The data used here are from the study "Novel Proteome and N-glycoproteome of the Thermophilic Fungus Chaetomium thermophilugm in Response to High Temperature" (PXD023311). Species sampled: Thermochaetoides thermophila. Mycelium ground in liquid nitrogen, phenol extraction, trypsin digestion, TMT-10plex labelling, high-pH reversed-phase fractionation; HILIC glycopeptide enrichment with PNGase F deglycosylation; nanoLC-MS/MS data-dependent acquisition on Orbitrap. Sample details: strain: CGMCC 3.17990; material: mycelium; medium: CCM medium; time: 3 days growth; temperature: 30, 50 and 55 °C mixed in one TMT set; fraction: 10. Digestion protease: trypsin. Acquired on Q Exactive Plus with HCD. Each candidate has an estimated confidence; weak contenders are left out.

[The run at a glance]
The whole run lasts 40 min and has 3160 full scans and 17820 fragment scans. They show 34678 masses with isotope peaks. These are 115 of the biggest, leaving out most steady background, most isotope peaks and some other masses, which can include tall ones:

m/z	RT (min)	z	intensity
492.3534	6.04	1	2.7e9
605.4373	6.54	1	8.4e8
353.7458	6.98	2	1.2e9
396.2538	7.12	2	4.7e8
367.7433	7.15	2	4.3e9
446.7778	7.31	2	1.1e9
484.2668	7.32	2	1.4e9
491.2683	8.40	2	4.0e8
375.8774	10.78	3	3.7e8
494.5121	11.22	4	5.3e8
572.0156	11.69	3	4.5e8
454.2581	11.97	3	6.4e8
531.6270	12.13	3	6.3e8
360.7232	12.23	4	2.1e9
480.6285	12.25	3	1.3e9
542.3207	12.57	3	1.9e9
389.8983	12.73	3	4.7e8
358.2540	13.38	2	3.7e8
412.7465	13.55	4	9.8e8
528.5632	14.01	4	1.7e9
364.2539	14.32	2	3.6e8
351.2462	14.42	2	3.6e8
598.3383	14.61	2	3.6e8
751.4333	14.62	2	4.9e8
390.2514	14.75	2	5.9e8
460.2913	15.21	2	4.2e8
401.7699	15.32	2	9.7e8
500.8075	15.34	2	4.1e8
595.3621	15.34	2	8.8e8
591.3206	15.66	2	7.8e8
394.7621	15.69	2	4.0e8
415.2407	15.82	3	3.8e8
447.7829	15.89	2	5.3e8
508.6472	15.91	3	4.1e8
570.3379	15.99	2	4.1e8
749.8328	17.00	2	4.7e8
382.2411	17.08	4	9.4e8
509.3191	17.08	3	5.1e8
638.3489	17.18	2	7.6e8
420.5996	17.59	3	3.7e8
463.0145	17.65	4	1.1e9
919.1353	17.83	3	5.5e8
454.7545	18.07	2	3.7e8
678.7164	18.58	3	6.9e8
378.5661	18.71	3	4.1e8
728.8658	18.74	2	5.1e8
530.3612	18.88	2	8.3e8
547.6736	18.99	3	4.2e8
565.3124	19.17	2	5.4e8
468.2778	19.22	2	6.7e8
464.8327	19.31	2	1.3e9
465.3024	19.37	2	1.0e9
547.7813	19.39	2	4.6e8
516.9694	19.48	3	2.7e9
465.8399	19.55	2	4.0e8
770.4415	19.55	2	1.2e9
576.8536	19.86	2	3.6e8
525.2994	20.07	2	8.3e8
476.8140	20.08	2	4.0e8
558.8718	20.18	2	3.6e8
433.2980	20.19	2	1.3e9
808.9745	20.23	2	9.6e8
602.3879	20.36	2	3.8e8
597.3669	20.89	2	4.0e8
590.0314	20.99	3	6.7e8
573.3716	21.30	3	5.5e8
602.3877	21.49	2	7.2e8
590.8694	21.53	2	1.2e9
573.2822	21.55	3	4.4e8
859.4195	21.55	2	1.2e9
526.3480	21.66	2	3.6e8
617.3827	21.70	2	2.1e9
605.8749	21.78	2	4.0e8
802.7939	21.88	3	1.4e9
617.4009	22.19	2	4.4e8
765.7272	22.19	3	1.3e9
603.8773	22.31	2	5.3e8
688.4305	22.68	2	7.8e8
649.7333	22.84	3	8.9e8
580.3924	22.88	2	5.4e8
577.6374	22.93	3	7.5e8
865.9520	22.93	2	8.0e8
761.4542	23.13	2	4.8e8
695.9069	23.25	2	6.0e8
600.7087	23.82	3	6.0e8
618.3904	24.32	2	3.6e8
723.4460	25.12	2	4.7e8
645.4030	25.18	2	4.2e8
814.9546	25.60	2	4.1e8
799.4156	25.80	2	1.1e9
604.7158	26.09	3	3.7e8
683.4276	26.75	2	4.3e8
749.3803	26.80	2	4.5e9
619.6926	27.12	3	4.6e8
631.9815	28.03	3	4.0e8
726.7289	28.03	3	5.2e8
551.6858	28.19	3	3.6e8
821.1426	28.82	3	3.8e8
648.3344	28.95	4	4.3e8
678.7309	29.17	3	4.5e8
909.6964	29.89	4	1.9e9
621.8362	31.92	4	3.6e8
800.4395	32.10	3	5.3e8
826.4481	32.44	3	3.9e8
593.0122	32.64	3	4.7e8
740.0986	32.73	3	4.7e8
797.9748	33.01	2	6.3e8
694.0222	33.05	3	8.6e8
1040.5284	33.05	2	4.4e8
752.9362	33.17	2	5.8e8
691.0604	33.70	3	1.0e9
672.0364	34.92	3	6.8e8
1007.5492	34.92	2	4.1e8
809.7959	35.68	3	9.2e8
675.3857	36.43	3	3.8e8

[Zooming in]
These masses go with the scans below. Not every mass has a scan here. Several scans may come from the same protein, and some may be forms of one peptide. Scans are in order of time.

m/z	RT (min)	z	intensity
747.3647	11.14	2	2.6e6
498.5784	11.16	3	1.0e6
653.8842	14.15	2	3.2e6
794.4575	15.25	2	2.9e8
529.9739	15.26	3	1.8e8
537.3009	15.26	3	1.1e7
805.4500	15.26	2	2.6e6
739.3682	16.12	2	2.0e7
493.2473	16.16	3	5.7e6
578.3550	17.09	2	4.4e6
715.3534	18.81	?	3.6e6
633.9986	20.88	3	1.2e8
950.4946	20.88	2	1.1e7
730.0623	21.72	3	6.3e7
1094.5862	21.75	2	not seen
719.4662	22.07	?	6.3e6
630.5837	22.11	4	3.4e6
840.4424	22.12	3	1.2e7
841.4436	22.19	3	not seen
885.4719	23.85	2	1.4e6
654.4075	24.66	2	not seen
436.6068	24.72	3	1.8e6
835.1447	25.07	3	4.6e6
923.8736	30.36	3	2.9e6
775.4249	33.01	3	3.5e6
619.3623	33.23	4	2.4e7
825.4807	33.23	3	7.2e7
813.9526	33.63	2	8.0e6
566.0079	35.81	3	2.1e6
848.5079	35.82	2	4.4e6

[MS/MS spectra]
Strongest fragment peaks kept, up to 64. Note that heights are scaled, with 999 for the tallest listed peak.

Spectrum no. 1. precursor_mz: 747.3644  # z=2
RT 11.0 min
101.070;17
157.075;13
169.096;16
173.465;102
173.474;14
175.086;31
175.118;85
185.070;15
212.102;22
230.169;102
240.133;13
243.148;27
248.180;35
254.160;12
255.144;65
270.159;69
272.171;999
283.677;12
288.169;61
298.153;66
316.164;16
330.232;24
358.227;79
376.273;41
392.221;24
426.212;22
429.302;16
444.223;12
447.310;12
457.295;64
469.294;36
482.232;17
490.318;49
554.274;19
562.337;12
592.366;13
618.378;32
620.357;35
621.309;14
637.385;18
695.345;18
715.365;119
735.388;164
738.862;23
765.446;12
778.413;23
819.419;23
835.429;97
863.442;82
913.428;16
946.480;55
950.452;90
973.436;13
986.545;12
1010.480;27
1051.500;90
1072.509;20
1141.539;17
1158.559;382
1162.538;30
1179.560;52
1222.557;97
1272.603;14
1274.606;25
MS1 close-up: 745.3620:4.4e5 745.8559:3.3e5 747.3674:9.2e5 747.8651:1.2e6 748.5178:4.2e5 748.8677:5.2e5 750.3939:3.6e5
Peak identities:
- 175.118: y1
- 272.171: y2
- 358.227: b1
- 457.295: b2
- 620.357: b3
- 735.388: b4
- 863.442: b5
- 1010.480: b6
- 1222.557: b8
- 254.160: y2-H2O
- 255.144: y2-NH3
- 695.345: y6-CH4SO
- 973.436: y8-CH4SO
- 946.480: b6-CH4SO
- 1158.559: b8-CH4SO
- 330.232: a1
- 429.302: a2
- 592.366: a3
- 715.365: precursor-CH4SO++
- 101.070: Q immonium
- 230.169: whole tag
First choice: [TMT6plex]-QVYDQM[Oxidation]PDPR
Estimated probability: 99%
Protein: NADH-ubiquinone oxidoreductase-like protein (CTHT_0046020, G0S9I6, Chaetomium thermophilum)

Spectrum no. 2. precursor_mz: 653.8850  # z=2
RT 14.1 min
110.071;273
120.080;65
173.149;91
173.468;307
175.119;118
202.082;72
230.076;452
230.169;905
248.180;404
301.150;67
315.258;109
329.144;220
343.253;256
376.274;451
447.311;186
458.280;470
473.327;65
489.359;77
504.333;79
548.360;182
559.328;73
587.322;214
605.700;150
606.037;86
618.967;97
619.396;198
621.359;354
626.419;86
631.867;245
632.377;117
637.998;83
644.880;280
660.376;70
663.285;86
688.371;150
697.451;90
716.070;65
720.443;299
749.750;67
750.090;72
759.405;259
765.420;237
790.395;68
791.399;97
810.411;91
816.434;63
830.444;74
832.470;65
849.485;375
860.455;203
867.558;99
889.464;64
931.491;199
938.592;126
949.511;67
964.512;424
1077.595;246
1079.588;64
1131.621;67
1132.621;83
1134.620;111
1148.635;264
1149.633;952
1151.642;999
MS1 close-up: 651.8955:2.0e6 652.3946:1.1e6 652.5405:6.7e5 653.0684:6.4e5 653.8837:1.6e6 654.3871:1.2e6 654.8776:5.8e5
Peak identities:
- 376.274: y1
- 447.311: y2
- 548.360: y3
- 619.396: y4
- 720.443: y5
- 849.485: y6
- 964.512: y7
- 343.253: b1
- 458.280: b2
- 587.322: b3
- 688.371: b4
- 759.405: b5
- 860.455: b6
- 931.491: b7
- 315.258: a1
- 559.328: a3
- 660.376: a4
- 644.880: precursor-H2O++
- 230.169: whole tag
First choice: [TMT6plex]-LDETATAK[TMT6plex]
Estimated probability: 99%
Protein: Putative ABC transporter protein (CTHT_0039540, G0S4B1, Chaetomium thermophilum)

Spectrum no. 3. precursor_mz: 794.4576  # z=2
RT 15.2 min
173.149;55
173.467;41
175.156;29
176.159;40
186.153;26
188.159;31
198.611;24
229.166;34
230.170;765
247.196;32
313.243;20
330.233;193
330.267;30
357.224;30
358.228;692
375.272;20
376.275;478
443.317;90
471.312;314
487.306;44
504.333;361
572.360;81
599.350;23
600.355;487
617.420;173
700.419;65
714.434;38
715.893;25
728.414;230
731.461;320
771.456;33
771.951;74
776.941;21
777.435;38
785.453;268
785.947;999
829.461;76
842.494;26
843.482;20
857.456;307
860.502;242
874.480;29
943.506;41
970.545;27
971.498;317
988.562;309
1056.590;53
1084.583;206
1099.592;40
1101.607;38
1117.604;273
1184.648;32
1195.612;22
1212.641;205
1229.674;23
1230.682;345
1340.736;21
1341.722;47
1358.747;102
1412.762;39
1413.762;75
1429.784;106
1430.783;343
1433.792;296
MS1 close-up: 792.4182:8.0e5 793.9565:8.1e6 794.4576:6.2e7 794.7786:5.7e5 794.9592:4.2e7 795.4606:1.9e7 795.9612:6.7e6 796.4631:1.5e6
Peak identities:
- 376.275: y1
- 504.333: y2
- 617.420: y3
- 731.461: y4
- 860.502: y5
- 988.562: y6
- 1117.604: y7
- 1230.682: y8
- 358.228: b1
- 471.312: b2
- 600.355: b3
- 728.414: b4
- 857.456: b5
- 971.498: b6
- 1084.583: b7
- 1212.641: b8
- 487.306: y2-NH3
- 714.434: y4-NH3
- 842.494: y5-H2O
- 843.482: y5-NH3
- 970.545: y6-H2O
- 1099.592: y7-H2O
- 1195.612: b8-NH3
- 330.233: a1
- 443.317: a2
- 572.360: a3
- 700.419: a4
- 829.461: a5
- 943.506: a6
- 1056.590: a7
- 1184.648: a8
- 785.453: precursor-H2O++
- 785.947: precursor-NH3++
- 230.170: whole tag
First choice: [TMT6plex]-QLEQENLQK[TMT6plex]
Estimated probability: 99%
Protein: Putative tropomyosin protein (CTHT_0027890, G0S7E8, Chaetomium thermophilum)

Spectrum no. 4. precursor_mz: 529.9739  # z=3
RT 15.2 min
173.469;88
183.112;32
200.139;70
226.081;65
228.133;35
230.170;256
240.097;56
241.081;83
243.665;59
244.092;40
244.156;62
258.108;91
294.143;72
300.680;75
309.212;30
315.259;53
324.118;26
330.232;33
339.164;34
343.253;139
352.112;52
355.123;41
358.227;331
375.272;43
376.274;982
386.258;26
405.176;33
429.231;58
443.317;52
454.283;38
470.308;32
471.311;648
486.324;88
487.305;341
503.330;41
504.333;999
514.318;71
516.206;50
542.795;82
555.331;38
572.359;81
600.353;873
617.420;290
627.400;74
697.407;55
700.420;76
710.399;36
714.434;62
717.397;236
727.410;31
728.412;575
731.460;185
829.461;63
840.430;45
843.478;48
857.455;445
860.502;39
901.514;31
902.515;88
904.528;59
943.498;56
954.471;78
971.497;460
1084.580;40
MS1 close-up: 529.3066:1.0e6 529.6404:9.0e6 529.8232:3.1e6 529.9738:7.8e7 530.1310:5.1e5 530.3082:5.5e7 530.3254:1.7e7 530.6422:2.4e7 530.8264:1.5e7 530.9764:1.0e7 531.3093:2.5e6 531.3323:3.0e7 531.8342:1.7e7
The same neutral mass as scan 3, at another charge and at about the same time. Shared peaks include scan 3's b5, b6, b7, y1, y2, y3, y4 and y5.
Peak identities:
- 376.274: y1
- 504.333: y2
- 617.420: y3
- 309.212: y3++
- 731.460: y4
- 860.502: y5
- 358.227: b1
- 471.311: b2
- 600.353: b3
- 728.412: b4
- 857.455: b5
- 971.497: b6
- 1084.580: b7
- 486.324: y2-H2O
- 487.305: y2-NH3
- 244.156: y2-NH3++
- 714.434: y4-NH3
- 843.478: y5-NH3
- 454.283: b2-NH3
- 710.399: b4-H2O
- 840.430: b5-NH3
- 954.471: b6-NH3
- 330.232: a1
- 443.317: a2
- 572.359: a3
- 700.420: a4
- 829.461: a5
- 943.498: a6
- 200.139: int(NL-CO)
- 226.081: int(EN-H2O)
- 228.133: int(NL)
- 240.097: int(EQ-H2O)
- 244.092: int(EN)
- 258.108: int(EQ)
- 230.170: whole tag
First choice: [TMT6plex]-QLEQENLQK[TMT6plex]
Estimated probability: 99%
Protein: Putative tropomyosin protein (CTHT_0027890, G0S7E8, Chaetomium thermophilum)

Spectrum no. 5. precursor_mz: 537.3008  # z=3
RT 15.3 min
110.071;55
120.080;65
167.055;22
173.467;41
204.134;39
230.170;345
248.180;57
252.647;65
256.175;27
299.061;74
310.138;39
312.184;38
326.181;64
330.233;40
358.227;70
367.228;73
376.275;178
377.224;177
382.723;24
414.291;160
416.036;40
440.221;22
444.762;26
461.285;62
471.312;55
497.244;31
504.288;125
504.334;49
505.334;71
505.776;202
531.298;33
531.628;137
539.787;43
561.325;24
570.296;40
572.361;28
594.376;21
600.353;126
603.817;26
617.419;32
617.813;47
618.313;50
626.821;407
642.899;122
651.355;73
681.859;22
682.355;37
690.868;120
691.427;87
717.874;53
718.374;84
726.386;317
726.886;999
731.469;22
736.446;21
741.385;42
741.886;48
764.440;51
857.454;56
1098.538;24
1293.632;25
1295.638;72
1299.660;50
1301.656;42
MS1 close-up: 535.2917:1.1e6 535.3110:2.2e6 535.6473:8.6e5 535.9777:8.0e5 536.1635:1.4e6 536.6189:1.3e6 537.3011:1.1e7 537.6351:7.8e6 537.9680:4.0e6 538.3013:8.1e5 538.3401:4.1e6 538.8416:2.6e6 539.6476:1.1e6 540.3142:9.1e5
Peak identities: no assignments
First choice: not identified

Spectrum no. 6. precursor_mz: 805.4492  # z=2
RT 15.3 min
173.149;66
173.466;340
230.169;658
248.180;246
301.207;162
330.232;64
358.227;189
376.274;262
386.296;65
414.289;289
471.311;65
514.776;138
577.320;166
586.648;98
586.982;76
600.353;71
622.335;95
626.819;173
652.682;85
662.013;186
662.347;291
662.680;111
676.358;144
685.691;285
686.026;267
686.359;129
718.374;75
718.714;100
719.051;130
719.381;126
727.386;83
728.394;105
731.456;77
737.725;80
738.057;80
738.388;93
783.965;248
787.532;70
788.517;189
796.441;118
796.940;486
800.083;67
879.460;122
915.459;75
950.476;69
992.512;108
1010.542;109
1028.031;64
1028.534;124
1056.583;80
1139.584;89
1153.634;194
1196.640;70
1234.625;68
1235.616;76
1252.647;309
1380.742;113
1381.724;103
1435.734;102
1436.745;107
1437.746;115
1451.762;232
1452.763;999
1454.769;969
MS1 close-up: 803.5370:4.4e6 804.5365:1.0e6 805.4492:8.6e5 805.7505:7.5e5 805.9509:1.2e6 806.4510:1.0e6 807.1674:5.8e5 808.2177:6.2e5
Compared with scan 3, this peptide measures about 21.98 Da heavier. Shared peaks include that scan's b1, b2, b3, y1 and y4. Shifted by that mass: that scan's b8 to 1234.625, y6 to 1010.542, y7 to 1139.584.
Peak identities:
- 376.274: y1
- 731.456: y4
- 1010.542: y6
- 1139.584: y7
- 358.227: b1
- 471.311: b2
- 600.353: b3
- 1234.625: b8
- 330.232: a1
- 796.441: precursor-H2O++
- 796.940: precursor-NH3++
- 230.169: whole tag
First choice: [TMT6plex]-QLEQENLQK[TMT6plex] plus a sodium ion in place of a proton (+21.982 Da), site not determined
Estimated probability: 55%
Protein: Putative tropomyosin protein (CTHT_0027890, G0S7E8, Chaetomium thermophilum), if the peptide is right

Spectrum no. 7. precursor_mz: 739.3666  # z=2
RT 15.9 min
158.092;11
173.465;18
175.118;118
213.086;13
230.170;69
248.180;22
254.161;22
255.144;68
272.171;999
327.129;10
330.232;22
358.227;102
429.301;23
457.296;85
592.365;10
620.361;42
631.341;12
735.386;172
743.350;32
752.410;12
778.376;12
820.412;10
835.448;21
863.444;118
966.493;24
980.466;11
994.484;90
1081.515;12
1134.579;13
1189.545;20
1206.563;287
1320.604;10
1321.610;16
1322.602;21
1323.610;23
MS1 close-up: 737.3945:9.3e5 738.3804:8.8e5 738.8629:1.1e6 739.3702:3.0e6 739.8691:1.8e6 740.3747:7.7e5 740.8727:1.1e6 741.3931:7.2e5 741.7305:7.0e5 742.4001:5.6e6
Relative to scan 1, the neutral mass is about 16.00 Da lighter. Shared peaks include scan 1's b1, b2, b3, b4, b5, y1 and y2. Moved by the same mass: scan 1's b6 to 994.484, b8 to 1206.563.
Peak identities:
- 175.118: y1
- 272.171: y2
- 743.350: y6
- 358.227: b1
- 457.296: b2
- 620.361: b3
- 735.386: b4
- 863.444: b5
- 994.484: b6
- 1206.563: b8
- 158.092: y1-NH3
- 254.161: y2-H2O
- 255.144: y2-NH3
- 1189.545: b8-NH3
- 330.232: a1
- 429.301: a2
- 592.365: a3
- 835.448: a5
- 966.493: a6
- 213.086: int(PD)
- 230.170: whole tag
First choice: [TMT6plex]-QVYDQMPDPR
Estimated probability: 99%
Protein: NADH-ubiquinone oxidoreductase-like protein (CTHT_0046020, G0S9I6, Chaetomium thermophilum)

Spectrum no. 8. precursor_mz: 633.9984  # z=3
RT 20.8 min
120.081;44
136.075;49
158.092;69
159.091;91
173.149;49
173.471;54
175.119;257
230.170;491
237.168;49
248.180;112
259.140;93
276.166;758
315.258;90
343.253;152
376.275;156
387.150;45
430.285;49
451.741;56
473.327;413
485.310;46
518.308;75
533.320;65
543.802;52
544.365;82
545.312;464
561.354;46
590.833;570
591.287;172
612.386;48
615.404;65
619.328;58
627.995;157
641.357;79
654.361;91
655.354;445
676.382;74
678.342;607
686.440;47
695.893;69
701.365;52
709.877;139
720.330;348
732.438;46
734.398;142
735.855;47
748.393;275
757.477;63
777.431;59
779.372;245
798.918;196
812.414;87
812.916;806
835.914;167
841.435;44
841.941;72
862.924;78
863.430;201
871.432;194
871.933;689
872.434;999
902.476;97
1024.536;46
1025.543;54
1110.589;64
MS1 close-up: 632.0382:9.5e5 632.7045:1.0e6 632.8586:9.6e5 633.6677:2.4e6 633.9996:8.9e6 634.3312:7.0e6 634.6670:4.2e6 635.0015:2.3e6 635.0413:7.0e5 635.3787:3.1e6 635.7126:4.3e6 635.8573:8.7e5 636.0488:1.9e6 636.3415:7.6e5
Peak identities:
- 175.119: y1
- 276.166: y2
- 591.287: y4
- 720.330: y5
- 678.342: y8++
- 735.855: y9++
- 779.372: y10++
- 343.253: b1
- 430.285: b2
- 545.312: b3
- 533.320: b5++
- 590.833: b6++
- 655.354: b7++
- 748.393: b8++
- 812.916: b9++
- 863.430: b10++
- 158.092: y1-NH3
- 259.140: y2-NH3
- 315.258: a1
- 627.995: precursor-H2O+++
- 136.075: Y immonium
- 159.091: W immonium
- 230.170: whole tag
First choice: [TMT6plex]-ISDYK[TMT6plex]DEWETR
Estimated probability: 99%
Protein: NADH-ubiquinone oxidoreductase-like protein (CTHT_0009140, G0S086, Chaetomium thermophilum)

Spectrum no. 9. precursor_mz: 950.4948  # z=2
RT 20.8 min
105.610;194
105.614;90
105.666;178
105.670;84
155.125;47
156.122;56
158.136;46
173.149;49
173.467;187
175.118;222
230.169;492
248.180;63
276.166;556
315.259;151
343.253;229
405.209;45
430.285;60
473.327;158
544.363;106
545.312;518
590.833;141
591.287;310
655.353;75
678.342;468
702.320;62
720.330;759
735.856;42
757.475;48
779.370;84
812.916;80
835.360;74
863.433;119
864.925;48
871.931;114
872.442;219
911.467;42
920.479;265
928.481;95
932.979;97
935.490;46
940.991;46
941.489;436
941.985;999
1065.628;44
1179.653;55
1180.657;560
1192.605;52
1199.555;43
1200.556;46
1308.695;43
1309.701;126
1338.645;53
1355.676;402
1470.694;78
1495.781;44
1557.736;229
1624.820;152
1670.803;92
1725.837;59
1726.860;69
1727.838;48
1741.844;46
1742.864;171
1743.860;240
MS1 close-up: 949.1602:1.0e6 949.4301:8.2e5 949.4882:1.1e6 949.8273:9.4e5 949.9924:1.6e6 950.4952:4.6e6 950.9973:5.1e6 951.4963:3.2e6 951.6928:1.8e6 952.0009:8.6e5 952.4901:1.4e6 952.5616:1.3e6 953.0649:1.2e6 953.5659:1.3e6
Same neutral mass as scan 8, at another charge and at about the same time. Shared peaks include scan 8's b10++, y1, y2, y4, y5, y8++, y9++ and y10++.
Peak identities:
- 175.118: y1
- 276.166: y2
- 405.209: y3
- 591.287: y4
- 720.330: y5
- 835.360: y6
- 1192.605: y7
- 1355.676: y8
- 678.342: y8++
- 1470.694: y9
- 735.856: y9++
- 1557.736: y10
- 779.370: y10++
- 343.253: b1
- 430.285: b2
- 545.312: b3
- 1065.628: b5
- 1180.657: b6
- 590.833: b6++
- 1309.701: b7
- 655.353: b7++
- 1495.781: b8
- 1624.820: b9
- 812.916: b9++
- 863.433: b10++
- 702.320: y5-H2O
- 1338.645: y8-NH3
- 315.259: a1
- 941.489: precursor-H2O++
- 941.985: precursor-NH3++
- 230.169: whole tag
First choice: [TMT6plex]-ISDYK[TMT6plex]DEWETR
Estimated probability: 99%
Protein: NADH-ubiquinone oxidoreductase-like protein (CTHT_0009140, G0S086, Chaetomium thermophilum)

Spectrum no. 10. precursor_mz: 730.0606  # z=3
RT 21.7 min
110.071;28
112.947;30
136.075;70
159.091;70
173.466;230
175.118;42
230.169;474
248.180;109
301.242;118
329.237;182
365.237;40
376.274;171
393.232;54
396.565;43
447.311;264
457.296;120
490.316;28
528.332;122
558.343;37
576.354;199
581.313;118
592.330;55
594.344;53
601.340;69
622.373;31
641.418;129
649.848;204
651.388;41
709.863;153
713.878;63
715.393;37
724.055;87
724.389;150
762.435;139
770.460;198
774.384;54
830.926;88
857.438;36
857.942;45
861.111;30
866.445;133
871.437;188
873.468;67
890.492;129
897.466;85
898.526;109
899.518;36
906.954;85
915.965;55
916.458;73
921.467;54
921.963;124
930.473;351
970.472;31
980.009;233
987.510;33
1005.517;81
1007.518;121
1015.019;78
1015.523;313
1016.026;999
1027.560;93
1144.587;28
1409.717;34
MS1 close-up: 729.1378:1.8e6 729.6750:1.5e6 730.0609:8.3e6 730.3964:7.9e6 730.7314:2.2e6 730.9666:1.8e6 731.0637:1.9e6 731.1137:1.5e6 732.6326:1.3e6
Peak identities:
- 376.274: y1
- 447.311: y2
- 576.354: y3
- 762.435: y4
- 890.492: y5
- 1005.517: y6
- 581.313: y7++
- 709.863: y9++
- 774.384: y10++
- 830.926: y11++
- 866.445: y12++
- 930.473: y13++
- 329.237: b1
- 457.296: b2
- 528.332: b3
- 641.418: b4
- 770.460: b5
- 898.526: b6
- 1027.560: b7
- 592.330: b8++
- 649.848: b9++
- 713.878: b10++
- 871.437: b12++
- 906.954: b13++
- 558.343: y3-H2O
- 873.468: y5-NH3
- 987.510: y6-H2O
- 1144.587: y7-NH3
- 857.438: y12-H2O++
- 921.467: y13-H2O++
- 921.963: y13-NH3++
- 1409.717: b10-NH3
- 301.242: a1
- 724.055: precursor-H2O+++
- 724.389: precursor-NH3+++
- 159.091: W immonium
- 230.169: whole tag
- 857.942: y12-H2O++ iso1
First choice: [TMT6plex]-VQALEQERDQWEAK[TMT6plex]
Estimated probability: 99%
Protein: Putative tropomyosin protein (CTHT_0027890, G0S7E8, Chaetomium thermophilum)

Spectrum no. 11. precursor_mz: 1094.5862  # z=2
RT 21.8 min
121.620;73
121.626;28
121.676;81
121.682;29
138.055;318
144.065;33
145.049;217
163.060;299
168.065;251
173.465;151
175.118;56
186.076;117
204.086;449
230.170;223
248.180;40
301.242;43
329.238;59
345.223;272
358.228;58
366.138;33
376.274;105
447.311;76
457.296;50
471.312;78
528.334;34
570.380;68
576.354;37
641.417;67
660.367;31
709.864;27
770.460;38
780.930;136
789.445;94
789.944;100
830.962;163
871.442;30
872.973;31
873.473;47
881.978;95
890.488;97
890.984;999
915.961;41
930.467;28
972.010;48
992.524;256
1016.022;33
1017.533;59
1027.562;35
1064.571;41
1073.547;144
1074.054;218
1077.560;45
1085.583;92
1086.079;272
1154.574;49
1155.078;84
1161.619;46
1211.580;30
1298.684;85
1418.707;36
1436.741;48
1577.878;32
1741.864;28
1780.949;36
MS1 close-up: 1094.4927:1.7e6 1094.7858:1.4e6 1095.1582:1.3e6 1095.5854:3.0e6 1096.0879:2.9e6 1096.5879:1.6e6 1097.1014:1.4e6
The same neutral mass as scan 10, in a different charge state and at about the same time. The peaks in common include that scan's b7, b12++, y1, y2, y3, y5, y9++ and y13++.
Peak identities:
- 376.274: y1
- 447.311: y2
- 576.354: y3
- 890.488: y5
- 1161.619: y7
- 1418.707: y9
- 709.864: y9++
- 930.467: y13++
- 329.238: b1
- 457.296: b2
- 528.334: b3
- 641.417: b4
- 770.460: b5
- 1027.562: b7
- 1298.684: b9
- 1741.864: b12
- 871.442: b12++
- 873.473: y5-NH3
- 301.242: a1
- 1085.583: precursor-H2O++
- 1086.079: precursor-NH3++
- 230.170: whole tag
First choice: [TMT6plex]-VQALEQERDQWEAK[TMT6plex]
Estimated probability: 99%
Protein: Putative tropomyosin protein (CTHT_0027890, G0S7E8, Chaetomium thermophilum)

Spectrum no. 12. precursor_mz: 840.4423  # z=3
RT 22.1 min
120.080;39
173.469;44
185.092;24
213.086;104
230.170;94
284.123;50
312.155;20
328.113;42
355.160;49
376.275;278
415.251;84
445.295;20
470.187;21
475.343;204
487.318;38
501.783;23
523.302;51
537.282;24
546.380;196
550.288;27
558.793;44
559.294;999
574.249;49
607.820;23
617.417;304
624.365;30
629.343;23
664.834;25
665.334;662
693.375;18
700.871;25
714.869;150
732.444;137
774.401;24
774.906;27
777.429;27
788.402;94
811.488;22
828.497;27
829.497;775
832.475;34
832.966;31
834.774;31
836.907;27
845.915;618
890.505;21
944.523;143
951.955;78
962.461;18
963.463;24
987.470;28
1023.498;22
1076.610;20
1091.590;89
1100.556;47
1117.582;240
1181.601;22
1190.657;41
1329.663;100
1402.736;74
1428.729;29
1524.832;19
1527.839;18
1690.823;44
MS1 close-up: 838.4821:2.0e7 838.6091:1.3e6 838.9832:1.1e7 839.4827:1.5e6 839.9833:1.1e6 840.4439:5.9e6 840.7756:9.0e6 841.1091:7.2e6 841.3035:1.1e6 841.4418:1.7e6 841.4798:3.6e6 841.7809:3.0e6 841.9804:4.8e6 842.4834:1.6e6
Peak identities:
- 376.275: y1
- 475.343: y2
- 546.380: y3
- 617.417: y4
- 732.444: y5
- 829.497: y6
- 415.251: y6++
- 944.523: y7
- 1091.590: y8
- 1190.657: y9
- 1402.736: y11
- 487.318: b2
- 501.783: b7++
- 1117.582: b8
- 559.294: b8++
- 607.820: b9++
- 1329.663: b10
- 665.334: b10++
- 1428.729: b11
- 714.869: b11++
- 788.402: b12++
- 1690.823: b13
- 845.915: b13++
- 951.955: b15++
- 987.470: b16++
- 811.488: y6-H2O
- 624.365: b4-NH3
- 1100.556: b8-NH3
- 550.288: b8-H2O++
- 836.907: b13-H2O++
- 834.774: precursor-NH3+++
- 185.092: int(DP-CO)
- 213.086: int(DP)
- 284.123: int(PDA)
- 312.155: int(PDV)
- 328.113: int(DPD)
- 355.160: int(PDAA)
- 574.249: int(PYTDP)
- 120.080: F immonium
- 230.170: whole tag
First choice: [TMT6plex]-TRPGPYTDPDVFDPDAAVK[TMT6plex]
Estimated probability: 99%
Protein: NEDD8-activating enzyme E1 catalytic subunit (CTHT_0057060, G0SCF8, Chaetomium thermophilum)

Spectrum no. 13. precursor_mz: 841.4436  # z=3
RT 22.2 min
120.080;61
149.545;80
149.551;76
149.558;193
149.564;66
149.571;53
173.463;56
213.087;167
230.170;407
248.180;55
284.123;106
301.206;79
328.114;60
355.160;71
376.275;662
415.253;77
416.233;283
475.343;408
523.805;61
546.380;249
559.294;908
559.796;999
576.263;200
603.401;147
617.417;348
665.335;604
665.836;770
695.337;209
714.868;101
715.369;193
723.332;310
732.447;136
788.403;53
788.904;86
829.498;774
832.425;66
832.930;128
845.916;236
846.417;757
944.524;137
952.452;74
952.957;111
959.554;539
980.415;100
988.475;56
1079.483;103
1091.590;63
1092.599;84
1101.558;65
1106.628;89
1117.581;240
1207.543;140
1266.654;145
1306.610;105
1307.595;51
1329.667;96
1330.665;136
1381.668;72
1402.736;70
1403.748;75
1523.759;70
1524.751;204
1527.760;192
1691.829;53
Peak identities:
- 376.275: y1
- 475.343: y2
- 546.380: y3
- 617.417: y4
- 732.447: y5
- 829.498: y6
- 415.253: y6++
- 944.524: y7
- 1091.590: y8
- 1402.736: y11
- 1117.581: b8
- 559.294: b8++
- 1329.667: b10
- 665.335: b10++
- 714.868: b11++
- 788.403: b12++
- 845.916: b13++
- 284.123: int(PDA)
- 328.114: int(DPD)
- 355.160: int(PDAA)
- 120.080: F immonium
- 230.170: whole tag
- 559.796: b8++ iso1
- 665.836: b10++ iso1
- 715.369: b11++ iso1
- 788.904: b12++ iso1
- 846.417: b13++ iso1
- 1092.599: y8 iso1
- 1330.665: b10 iso1
- 1403.748: y11 iso1
First choice: [TMT6plex]-TRPGPYTDPDVFDPDAAVK[TMT6plex] via the M+3 peak
Estimated probability: 99%
Protein: NEDD8-activating enzyme E1 catalytic subunit (CTHT_0057060, G0SCF8, Chaetomium thermophilum)

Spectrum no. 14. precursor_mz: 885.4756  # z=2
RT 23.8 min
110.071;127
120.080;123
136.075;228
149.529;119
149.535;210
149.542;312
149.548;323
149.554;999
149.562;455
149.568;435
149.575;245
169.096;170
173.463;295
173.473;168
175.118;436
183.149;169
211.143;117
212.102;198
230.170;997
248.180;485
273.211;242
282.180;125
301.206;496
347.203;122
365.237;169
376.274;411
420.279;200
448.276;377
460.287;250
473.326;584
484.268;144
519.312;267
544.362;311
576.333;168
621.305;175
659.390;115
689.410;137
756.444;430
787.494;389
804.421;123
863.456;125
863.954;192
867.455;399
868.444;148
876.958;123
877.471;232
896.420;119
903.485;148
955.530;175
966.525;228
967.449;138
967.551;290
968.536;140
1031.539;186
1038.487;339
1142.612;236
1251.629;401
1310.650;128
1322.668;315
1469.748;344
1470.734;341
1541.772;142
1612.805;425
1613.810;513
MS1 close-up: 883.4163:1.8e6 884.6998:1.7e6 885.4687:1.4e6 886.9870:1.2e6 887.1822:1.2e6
Peak identities:
- 175.118: y1
- 347.203: y3
- 460.287: y4
- 804.421: y7
- 903.485: y8
- 1031.539: y9
- 1251.629: y11
- 1322.668: y12
- 1469.748: y13
- 301.206: b1
- 448.276: b2
- 519.312: b3
- 576.333: b4
- 867.455: b6
- 966.525: b7
- 1310.650: b10
- 273.211: a1
- 420.279: a2
- 876.958: precursor-NH3++
- 120.080: F immonium
- 136.075: Y immonium
- 230.170: whole tag
First choice: [TMT6plex]-AFAGYQVTNELATR
Estimated probability: 90%
Protein: Ornithine carbamoyltransferase, mitochondrial (CTHT_0008700, G0S045, Chaetomium thermophilum)

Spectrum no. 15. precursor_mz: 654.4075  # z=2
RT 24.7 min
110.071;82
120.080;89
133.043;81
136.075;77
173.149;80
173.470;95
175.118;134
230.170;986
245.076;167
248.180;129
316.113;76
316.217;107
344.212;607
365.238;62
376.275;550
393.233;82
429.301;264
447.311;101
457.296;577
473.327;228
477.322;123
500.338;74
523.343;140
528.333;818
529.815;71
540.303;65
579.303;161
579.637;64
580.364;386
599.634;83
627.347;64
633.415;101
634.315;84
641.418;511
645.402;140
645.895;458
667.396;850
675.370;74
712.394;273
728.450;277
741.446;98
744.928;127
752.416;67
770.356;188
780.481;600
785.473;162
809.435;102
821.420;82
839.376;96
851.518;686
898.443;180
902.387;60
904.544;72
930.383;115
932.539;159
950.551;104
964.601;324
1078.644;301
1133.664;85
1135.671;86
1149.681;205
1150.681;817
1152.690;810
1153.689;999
Peak identities:
- 376.275: y1
- 523.343: y2
- 580.364: y3
- 667.396: y4
- 780.481: y5
- 851.518: y6
- 964.601: y7
- 344.212: b1
- 457.296: b2
- 528.333: b3
- 641.418: b4
- 728.450: b5
- 785.473: b6
- 932.539: b7
- 316.217: a1
- 429.301: a2
- 500.338: a3
- 904.544: a7
- 645.402: precursor-H2O++
- 645.895: precursor-NH3++
- 120.080: F immonium
- 230.170: whole tag
First choice: [TMT6plex]-NLALSGFK[TMT6plex]
Estimated probability: 99%
Protein: NEDD8-activating enzyme E1 catalytic subunit (CTHT_0057060, G0SCF8, Chaetomium thermophilum)

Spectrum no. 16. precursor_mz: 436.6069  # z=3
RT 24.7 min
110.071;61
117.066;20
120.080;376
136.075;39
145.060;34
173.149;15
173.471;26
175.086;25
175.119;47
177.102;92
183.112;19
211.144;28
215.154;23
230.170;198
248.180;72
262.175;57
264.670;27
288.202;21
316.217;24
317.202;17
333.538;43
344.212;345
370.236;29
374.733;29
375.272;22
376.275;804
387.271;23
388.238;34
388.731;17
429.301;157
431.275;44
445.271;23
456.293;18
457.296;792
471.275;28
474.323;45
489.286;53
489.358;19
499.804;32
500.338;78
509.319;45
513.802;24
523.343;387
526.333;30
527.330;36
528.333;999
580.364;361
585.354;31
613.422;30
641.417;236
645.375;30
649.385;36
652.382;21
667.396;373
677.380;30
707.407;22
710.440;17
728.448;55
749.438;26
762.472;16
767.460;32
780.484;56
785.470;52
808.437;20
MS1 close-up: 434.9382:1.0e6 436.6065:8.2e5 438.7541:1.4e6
Same neutral mass as scan 15, in a different charge state and at about the same time. Recurring here: that scan's b4, b5, b6, y1, y2, y3, y4 and y5.
Peak identities:
- 376.275: y1
- 523.343: y2
- 262.175: y2++
- 580.364: y3
- 667.396: y4
- 780.484: y5
- 344.212: b1
- 457.296: b2
- 528.333: b3
- 641.417: b4
- 728.448: b5
- 785.470: b6
- 649.385: y4-H2O
- 762.472: y5-H2O
- 710.440: b5-H2O
- 767.460: b6-H2O
- 316.217: a1
- 429.301: a2
- 500.338: a3
- 613.422: a4
- 117.066: int(SG-CO)
- 145.060: int(SG)
- 120.080: F immonium
- 230.170: whole tag
First choice: [TMT6plex]-NLALSGFK[TMT6plex]
Estimated probability: 99%
Protein: NEDD8-activating enzyme E1 catalytic subunit (CTHT_0057060, G0SCF8, Chaetomium thermophilum)

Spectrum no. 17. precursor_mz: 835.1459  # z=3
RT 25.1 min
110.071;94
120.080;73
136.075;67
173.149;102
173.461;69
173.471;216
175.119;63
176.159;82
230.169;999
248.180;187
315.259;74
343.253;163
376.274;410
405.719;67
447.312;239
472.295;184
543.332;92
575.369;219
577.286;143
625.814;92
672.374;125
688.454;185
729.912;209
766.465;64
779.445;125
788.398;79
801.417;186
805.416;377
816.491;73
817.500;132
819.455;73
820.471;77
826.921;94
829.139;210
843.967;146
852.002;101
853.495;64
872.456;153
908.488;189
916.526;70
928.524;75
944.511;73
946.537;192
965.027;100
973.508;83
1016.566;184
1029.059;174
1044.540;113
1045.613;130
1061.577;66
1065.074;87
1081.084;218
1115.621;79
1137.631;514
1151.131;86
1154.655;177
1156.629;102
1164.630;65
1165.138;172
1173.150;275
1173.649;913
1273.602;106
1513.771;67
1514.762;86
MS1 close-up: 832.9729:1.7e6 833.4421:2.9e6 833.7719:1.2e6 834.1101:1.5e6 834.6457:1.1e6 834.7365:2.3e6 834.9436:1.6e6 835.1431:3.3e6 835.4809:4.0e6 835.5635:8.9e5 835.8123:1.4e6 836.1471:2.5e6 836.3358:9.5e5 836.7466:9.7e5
Peak identities: no assignments
First choice: unknown

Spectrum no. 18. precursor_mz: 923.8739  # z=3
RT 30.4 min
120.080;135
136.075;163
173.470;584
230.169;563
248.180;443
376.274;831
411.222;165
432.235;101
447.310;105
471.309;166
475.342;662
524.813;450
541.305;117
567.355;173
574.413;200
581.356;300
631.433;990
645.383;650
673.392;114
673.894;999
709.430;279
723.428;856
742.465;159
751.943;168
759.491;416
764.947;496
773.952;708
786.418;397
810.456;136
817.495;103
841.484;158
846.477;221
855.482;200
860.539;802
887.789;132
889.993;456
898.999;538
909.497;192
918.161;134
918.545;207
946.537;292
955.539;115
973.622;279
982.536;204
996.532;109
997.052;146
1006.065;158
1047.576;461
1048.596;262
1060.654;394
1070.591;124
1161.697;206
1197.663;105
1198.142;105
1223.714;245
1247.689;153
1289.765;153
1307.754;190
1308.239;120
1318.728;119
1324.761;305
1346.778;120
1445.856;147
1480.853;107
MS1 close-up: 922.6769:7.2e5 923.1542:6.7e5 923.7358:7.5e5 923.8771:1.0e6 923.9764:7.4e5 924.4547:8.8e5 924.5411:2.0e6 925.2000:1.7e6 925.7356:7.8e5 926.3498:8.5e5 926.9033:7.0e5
Peak identities:
- 376.274: y1
- 475.342: y2
- 574.413: y3
- 631.433: y4
- 759.491: y5
- 860.539: y6
- 973.622: y7
- 1060.654: y8
- 1223.714: y9
- 1324.761: y10
- 1480.853: y12
- 524.813: b5++
- 1161.697: b6
- 581.356: b6++
- 1289.765: b7
- 645.383: b7++
- 1346.778: b8
- 673.894: b8++
- 1445.856: b9
- 723.428: b9++
- 773.952: b10++
- 855.482: b11++
- 898.999: b12++
- 955.539: b13++
- 1006.065: b14++
- 1197.663: b18++
- 742.465: y5-NH3
- 1047.576: y17-H2O++
- 764.947: b10-H2O++
- 846.477: b11-H2O++
- 889.993: b12-H2O++
- 946.537: b13-H2O++
- 997.052: b14-H2O++
- 120.080: F immonium
- 136.075: Y immonium
- 230.169: whole tag
First choice: [TMT6plex]-AK[TMT6plex]EFNIQGVTYSLTQGVVK[TMT6plex]
Estimated probability: 99%
Protein: NEDD8-activating enzyme E1 catalytic subunit (CTHT_0057060, G0SCF8, Chaetomium thermophilum)

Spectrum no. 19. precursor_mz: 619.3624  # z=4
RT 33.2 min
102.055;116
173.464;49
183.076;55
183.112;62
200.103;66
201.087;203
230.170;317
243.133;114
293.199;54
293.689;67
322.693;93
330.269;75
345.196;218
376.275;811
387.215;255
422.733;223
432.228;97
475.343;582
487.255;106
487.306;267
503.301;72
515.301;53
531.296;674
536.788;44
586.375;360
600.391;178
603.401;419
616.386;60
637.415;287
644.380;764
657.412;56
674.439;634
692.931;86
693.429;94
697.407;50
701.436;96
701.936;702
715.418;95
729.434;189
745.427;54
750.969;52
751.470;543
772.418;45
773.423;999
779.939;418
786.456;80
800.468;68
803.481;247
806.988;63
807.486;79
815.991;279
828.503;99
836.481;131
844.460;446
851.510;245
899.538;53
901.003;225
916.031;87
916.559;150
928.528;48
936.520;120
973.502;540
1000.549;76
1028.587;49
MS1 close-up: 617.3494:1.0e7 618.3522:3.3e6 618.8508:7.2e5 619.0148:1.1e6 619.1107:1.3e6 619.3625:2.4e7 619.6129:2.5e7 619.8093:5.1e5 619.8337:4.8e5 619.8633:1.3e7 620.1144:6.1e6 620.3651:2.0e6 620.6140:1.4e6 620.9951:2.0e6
Peak identities:
- 376.275: y1
- 475.343: y2
- 603.401: y3
- 674.439: y4
- 803.481: y5
- 916.559: y6
- 637.415: y7++
- 701.936: y8++
- 751.470: y9++
- 815.991: y10++
- 851.510: y11++
- 916.031: y12++
- 345.196: b1
- 432.228: b2
- 531.296: b3
- 644.380: b4
- 773.423: b5
- 844.460: b6
- 973.502: b7
- 779.939: b10++
- 836.481: b11++
- 901.003: b12++
- 936.520: b13++
- 1000.549: b14++
- 586.375: y3-NH3
- 293.689: y3-NH3++
- 657.412: y4-NH3
- 786.456: y5-NH3
- 899.538: y6-NH3
- 692.931: y8-H2O++
- 693.429: y8-NH3++
- 806.988: y10-H2O++
- 807.486: y10-NH3++
- 503.301: a3
- 616.386: a4
- 745.427: a5
- 183.076: int(EA-H2O)
- 200.103: int(AQ)
- 201.087: int(EA)
- 243.133: int(LE)
- 487.306: int(EK[TMT6plex])
- 600.391: int(EK[TMT6plex]L)
- 715.418: int(EVEK[TMT6plex])
- 729.434: int(EK[TMT6plex]LE)
- 102.055: E immonium
- 230.170: whole tag
First choice: [TMT6plex]-N[Deamidated]SVLEAEVEK[TMT6plex]LEAQVK[TMT6plex]
Estimated probability: 99%
Protein: Putative tropomyosin protein (CTHT_0027890, G0S7E8, Chaetomium thermophilum)

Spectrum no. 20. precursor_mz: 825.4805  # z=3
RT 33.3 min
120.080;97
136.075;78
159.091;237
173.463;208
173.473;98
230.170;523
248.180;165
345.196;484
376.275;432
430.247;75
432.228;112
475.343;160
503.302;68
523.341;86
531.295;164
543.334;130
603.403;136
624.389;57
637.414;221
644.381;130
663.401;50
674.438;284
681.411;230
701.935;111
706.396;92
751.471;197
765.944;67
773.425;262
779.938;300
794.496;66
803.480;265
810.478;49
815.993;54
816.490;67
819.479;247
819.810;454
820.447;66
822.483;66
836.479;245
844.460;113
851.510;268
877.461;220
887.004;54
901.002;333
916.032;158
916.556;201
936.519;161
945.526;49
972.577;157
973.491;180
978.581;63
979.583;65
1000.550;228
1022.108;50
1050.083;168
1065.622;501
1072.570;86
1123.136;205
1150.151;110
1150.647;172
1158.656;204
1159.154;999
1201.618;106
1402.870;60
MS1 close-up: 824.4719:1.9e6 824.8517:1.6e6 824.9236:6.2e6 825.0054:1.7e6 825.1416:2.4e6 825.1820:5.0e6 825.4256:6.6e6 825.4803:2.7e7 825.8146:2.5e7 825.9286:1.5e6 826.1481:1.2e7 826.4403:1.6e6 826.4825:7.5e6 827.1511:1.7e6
Same neutral mass as scan 19, in a different charge state and at about the same time. The peaks in common include that scan's y5, y6, y7++, y8++, y9++, y10++, y11++ and y12++.
Peak identities:
- 376.275: y1
- 475.343: y2
- 603.403: y3
- 674.438: y4
- 803.480: y5
- 916.556: y6
- 637.414: y7++
- 1402.870: y8
- 701.935: y8++
- 751.471: y9++
- 815.993: y10++
- 851.510: y11++
- 916.032: y12++
- 972.577: y13++
- 1022.108: y14++
- 1065.622: y15++
- 345.196: b1
- 432.228: b2
- 531.295: b3
- 644.381: b4
- 773.425: b5
- 844.460: b6
- 1072.570: b8
- 1201.618: b9
- 779.938: b10++
- 836.479: b11++
- 901.002: b12++
- 936.519: b13++
- 1000.550: b14++
- 1050.083: b15++
- 503.302: a3
- 819.479: precursor-H2O+++
- 819.810: precursor-NH3+++
- 230.170: whole tag
- 816.490: y10++ iso1
First choice: [TMT6plex]-N[Deamidated]SVLEAEVEK[TMT6plex]LEAQVK[TMT6plex]
Estimated probability: 99%
Protein: Putative tropomyosin protein (CTHT_0027890, G0S7E8, Chaetomium thermophilum)

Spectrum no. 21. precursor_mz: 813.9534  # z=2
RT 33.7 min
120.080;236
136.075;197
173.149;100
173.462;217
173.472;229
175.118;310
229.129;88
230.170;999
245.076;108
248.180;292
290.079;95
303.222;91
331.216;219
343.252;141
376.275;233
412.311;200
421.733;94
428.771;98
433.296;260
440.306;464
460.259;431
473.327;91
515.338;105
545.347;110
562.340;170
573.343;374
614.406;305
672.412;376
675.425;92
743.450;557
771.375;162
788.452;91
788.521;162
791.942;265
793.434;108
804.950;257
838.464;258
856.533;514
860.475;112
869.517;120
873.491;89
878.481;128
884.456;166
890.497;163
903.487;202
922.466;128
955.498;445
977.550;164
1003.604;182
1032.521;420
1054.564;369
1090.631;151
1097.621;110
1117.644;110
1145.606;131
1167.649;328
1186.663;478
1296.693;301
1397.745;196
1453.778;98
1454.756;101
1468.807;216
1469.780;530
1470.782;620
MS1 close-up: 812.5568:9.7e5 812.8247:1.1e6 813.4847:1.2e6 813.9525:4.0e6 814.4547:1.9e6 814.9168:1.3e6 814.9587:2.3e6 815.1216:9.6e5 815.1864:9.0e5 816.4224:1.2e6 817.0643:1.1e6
Peak identities:
- 175.118: y1
- 771.375: y6
- 884.456: y7
- 955.498: y8
- 1054.564: y9
- 1167.649: y10
- 1296.693: y11
- 331.216: b1
- 460.259: b2
- 573.343: b3
- 672.412: b4
- 743.450: b5
- 856.533: b6
- 1003.604: b7
- 1117.644: b8
- 229.129: y2-NH3
- 303.222: a1
- 545.347: a3
- 804.950: precursor-H2O++
- 120.080: F immonium
- 136.075: Y immonium
- 230.170: whole tag
First choice: [TMT6plex]-TELVALFNTYAR
Estimated probability: 99%
Protein: Endoplasmic oxidoreductin-1 (CTHT_0058530, G0SCV7, Chaetomium thermophilum)

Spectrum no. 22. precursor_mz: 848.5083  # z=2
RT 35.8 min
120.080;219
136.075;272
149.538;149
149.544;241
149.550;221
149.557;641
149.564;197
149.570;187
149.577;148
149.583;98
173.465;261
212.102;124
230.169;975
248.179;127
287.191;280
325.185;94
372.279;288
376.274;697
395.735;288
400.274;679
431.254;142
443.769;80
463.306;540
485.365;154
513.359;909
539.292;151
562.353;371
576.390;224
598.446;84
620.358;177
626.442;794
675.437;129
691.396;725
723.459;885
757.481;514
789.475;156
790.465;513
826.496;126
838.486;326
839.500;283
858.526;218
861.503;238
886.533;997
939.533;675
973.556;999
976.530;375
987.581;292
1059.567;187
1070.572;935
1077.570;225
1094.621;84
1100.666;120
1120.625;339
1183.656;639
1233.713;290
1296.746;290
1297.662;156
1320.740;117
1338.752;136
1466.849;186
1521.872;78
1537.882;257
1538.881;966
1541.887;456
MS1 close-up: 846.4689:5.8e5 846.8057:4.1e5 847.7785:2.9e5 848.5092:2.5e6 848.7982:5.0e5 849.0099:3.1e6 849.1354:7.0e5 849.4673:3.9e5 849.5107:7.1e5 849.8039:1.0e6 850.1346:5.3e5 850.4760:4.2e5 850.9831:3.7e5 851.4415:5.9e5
Peak identities:
- 376.274: y1
- 463.306: y2
- 576.390: y3
- 723.459: y4
- 838.486: y5
- 939.533: y6
- 1070.572: y7
- 1183.656: y8
- 1296.746: y9
- 287.191: b1
- 400.274: b2
- 513.359: b3
- 626.442: b4
- 757.481: b5
- 858.526: b6
- 973.556: b7
- 1120.625: b8
- 1233.713: b9
- 1320.740: b10
- 372.279: a2
- 485.365: a3
- 598.446: a4
- 839.500: precursor-H2O++
- 120.080: F immonium
- 230.169: whole tag
First choice: [TMT6plex]-GLLLMTDFLSK[TMT6plex]
Estimated probability: 99%
Protein: Uncharacterized protein (CTHT_0033990, G0S631, Chaetomium thermophilum)

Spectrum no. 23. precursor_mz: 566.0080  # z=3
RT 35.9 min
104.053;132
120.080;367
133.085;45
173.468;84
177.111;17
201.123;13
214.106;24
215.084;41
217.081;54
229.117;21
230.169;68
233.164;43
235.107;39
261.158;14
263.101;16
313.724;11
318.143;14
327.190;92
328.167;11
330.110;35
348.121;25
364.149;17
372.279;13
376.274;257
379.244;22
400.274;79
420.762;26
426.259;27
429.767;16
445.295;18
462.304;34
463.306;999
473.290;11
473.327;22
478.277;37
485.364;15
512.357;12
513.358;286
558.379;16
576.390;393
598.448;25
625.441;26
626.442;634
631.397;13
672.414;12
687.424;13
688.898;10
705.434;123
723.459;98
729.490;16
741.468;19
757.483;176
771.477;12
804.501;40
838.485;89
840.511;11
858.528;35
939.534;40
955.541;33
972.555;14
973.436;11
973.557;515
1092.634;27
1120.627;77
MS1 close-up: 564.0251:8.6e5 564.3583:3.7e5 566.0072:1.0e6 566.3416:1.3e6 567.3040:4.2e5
The same neutral mass as scan 22, in a different charge state and at about the same time. Shared peaks include scan 22's b7, b8, y1, y2, y3, y4, y5 and y6.
Peak identities:
- 376.274: y1
- 463.306: y2
- 576.390: y3
- 723.459: y4
- 838.485: y5
- 939.534: y6
- 400.274: b2
- 513.358: b3
- 626.442: b4
- 757.483: b5
- 858.528: b6
- 973.557: b7
- 1120.627: b8
- 445.295: y2-H2O
- 558.379: y3-H2O
- 840.511: b6-H2O
- 955.541: b7-H2O
- 372.279: a2
- 485.364: a3
- 598.448: a4
- 729.490: a5
- 1092.634: a8
- 201.123: int(LS)
- 217.081: int(TD)
- 233.164: int(FL-CO)
- 235.107: int(DF-CO)
- 261.158: int(FL)
- 263.101: int(DF)
- 330.110: int(MTD-H2O)
- 348.121: int(MTD)
- 364.149: int(TDF)
- 104.053: M immonium
- 120.080: F immonium
- 230.169: whole tag
First choice: [TMT6plex]-GLLLMTDFLSK[TMT6plex]
Estimated probability: 99%
Protein: Uncharacterized protein (CTHT_0033990, G0S631, Chaetomium thermophilum)

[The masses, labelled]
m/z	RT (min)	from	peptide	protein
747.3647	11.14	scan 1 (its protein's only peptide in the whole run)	[TMT6plex]-QVYDQM[Oxidation]PDPR	NADH-ubiquinone oxidoreductase-like protein (G0S9I6) (rests on one peptide)
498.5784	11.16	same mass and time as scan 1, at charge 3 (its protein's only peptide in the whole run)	[TMT6plex]-QVYDQM[Oxidation]PDPR	NADH-ubiquinone oxidoreductase-like protein (G0S9I6) (rests on one peptide)
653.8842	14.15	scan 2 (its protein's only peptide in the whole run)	[TMT6plex]-LDETATAK[TMT6plex]	Putative ABC transporter protein (G0S4B1) (rests on one peptide)
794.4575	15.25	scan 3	[TMT6plex]-QLEQENLQK[TMT6plex]	Putative tropomyosin protein (G0S7E8)
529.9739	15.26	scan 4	[TMT6plex]-QLEQENLQK[TMT6plex]	Putative tropomyosin protein (G0S7E8)
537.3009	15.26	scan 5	unknown	-
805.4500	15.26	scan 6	[TMT6plex]-QLEQENLQK[TMT6plex], carrying a sodium ion in place of a proton (+21.982 Da) at an undetermined site (uncertain)	Putative tropomyosin protein (G0S7E8), if the peptide is right
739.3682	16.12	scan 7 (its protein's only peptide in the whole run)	[TMT6plex]-QVYDQMPDPR	NADH-ubiquinone oxidoreductase-like protein (G0S9I6) (rests on one peptide)
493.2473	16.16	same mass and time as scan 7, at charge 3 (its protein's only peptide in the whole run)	[TMT6plex]-QVYDQMPDPR	NADH-ubiquinone oxidoreductase-like protein (G0S9I6) (rests on one peptide)
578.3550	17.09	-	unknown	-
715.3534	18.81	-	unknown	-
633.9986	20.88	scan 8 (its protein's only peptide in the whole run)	[TMT6plex]-ISDYK[TMT6plex]DEWETR	NADH-ubiquinone oxidoreductase-like protein (G0S086) (rests on one peptide)
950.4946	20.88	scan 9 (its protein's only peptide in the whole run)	[TMT6plex]-ISDYK[TMT6plex]DEWETR	NADH-ubiquinone oxidoreductase-like protein (G0S086) (rests on one peptide)
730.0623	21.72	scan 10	[TMT6plex]-VQALEQERDQWEAK[TMT6plex]	Putative tropomyosin protein (G0S7E8)
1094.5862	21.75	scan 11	[TMT6plex]-VQALEQERDQWEAK[TMT6plex]	Putative tropomyosin protein (G0S7E8)
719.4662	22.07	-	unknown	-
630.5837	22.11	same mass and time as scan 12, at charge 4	[TMT6plex]-TRPGPYTDPDVFDPDAAVK[TMT6plex]	NEDD8-activating enzyme E1 catalytic subunit (G0SCF8)
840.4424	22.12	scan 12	[TMT6plex]-TRPGPYTDPDVFDPDAAVK[TMT6plex]	NEDD8-activating enzyme E1 catalytic subunit (G0SCF8)
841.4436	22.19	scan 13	[TMT6plex]-TRPGPYTDPDVFDPDAAVK[TMT6plex] via the M+3 peak	NEDD8-activating enzyme E1 catalytic subunit (G0SCF8)
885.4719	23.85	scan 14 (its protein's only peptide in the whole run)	[TMT6plex]-AFAGYQVTNELATR	Ornithine carbamoyltransferase, mitochondrial (G0S045) (rests on one peptide)
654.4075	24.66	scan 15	[TMT6plex]-NLALSGFK[TMT6plex]	NEDD8-activating enzyme E1 catalytic subunit (G0SCF8)
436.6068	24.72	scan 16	[TMT6plex]-NLALSGFK[TMT6plex]	NEDD8-activating enzyme E1 catalytic subunit (G0SCF8)
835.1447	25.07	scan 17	unknown	-
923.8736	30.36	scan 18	[TMT6plex]-AK[TMT6plex]EFNIQGVTYSLTQGVVK[TMT6plex]	NEDD8-activating enzyme E1 catalytic subunit (G0SCF8)
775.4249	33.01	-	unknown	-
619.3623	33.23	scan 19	[TMT6plex]-N[Deamidated]SVLEAEVEK[TMT6plex]LEAQVK[TMT6plex]	Putative tropomyosin protein (G0S7E8)
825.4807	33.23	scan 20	[TMT6plex]-N[Deamidated]SVLEAEVEK[TMT6plex]LEAQVK[TMT6plex]	Putative tropomyosin protein (G0S7E8)
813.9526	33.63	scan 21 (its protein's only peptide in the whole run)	[TMT6plex]-TELVALFNTYAR	Endoplasmic oxidoreductin-1 (G0SCV7) (rests on one peptide)
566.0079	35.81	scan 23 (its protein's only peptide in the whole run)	[TMT6plex]-GLLLMTDFLSK[TMT6plex]	Uncharacterized protein (G0S631) (rests on one peptide)
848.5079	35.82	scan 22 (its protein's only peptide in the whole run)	[TMT6plex]-GLLLMTDFLSK[TMT6plex]	Uncharacterized protein (G0S631) (rests on one peptide)

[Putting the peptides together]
- Scans 3, 4, 10, 11, 19 and 20: 3 peptides of Putative tropomyosin protein (CTHT_0027890, G0S7E8, Chaetomium thermophilum). These scans cover residues 31-39, 50-65 and 123-136 of its 161 residues. Scan 6 may belong here too.
- Scans 12, 13, 15, 16 and 18: 3 peptides of NEDD8-activating enzyme E1 catalytic subunit (CTHT_0057060, G0SCF8, Chaetomium thermophilum). These scans cover residues 23-41, 63-70 and 258-276 of its 438 residues.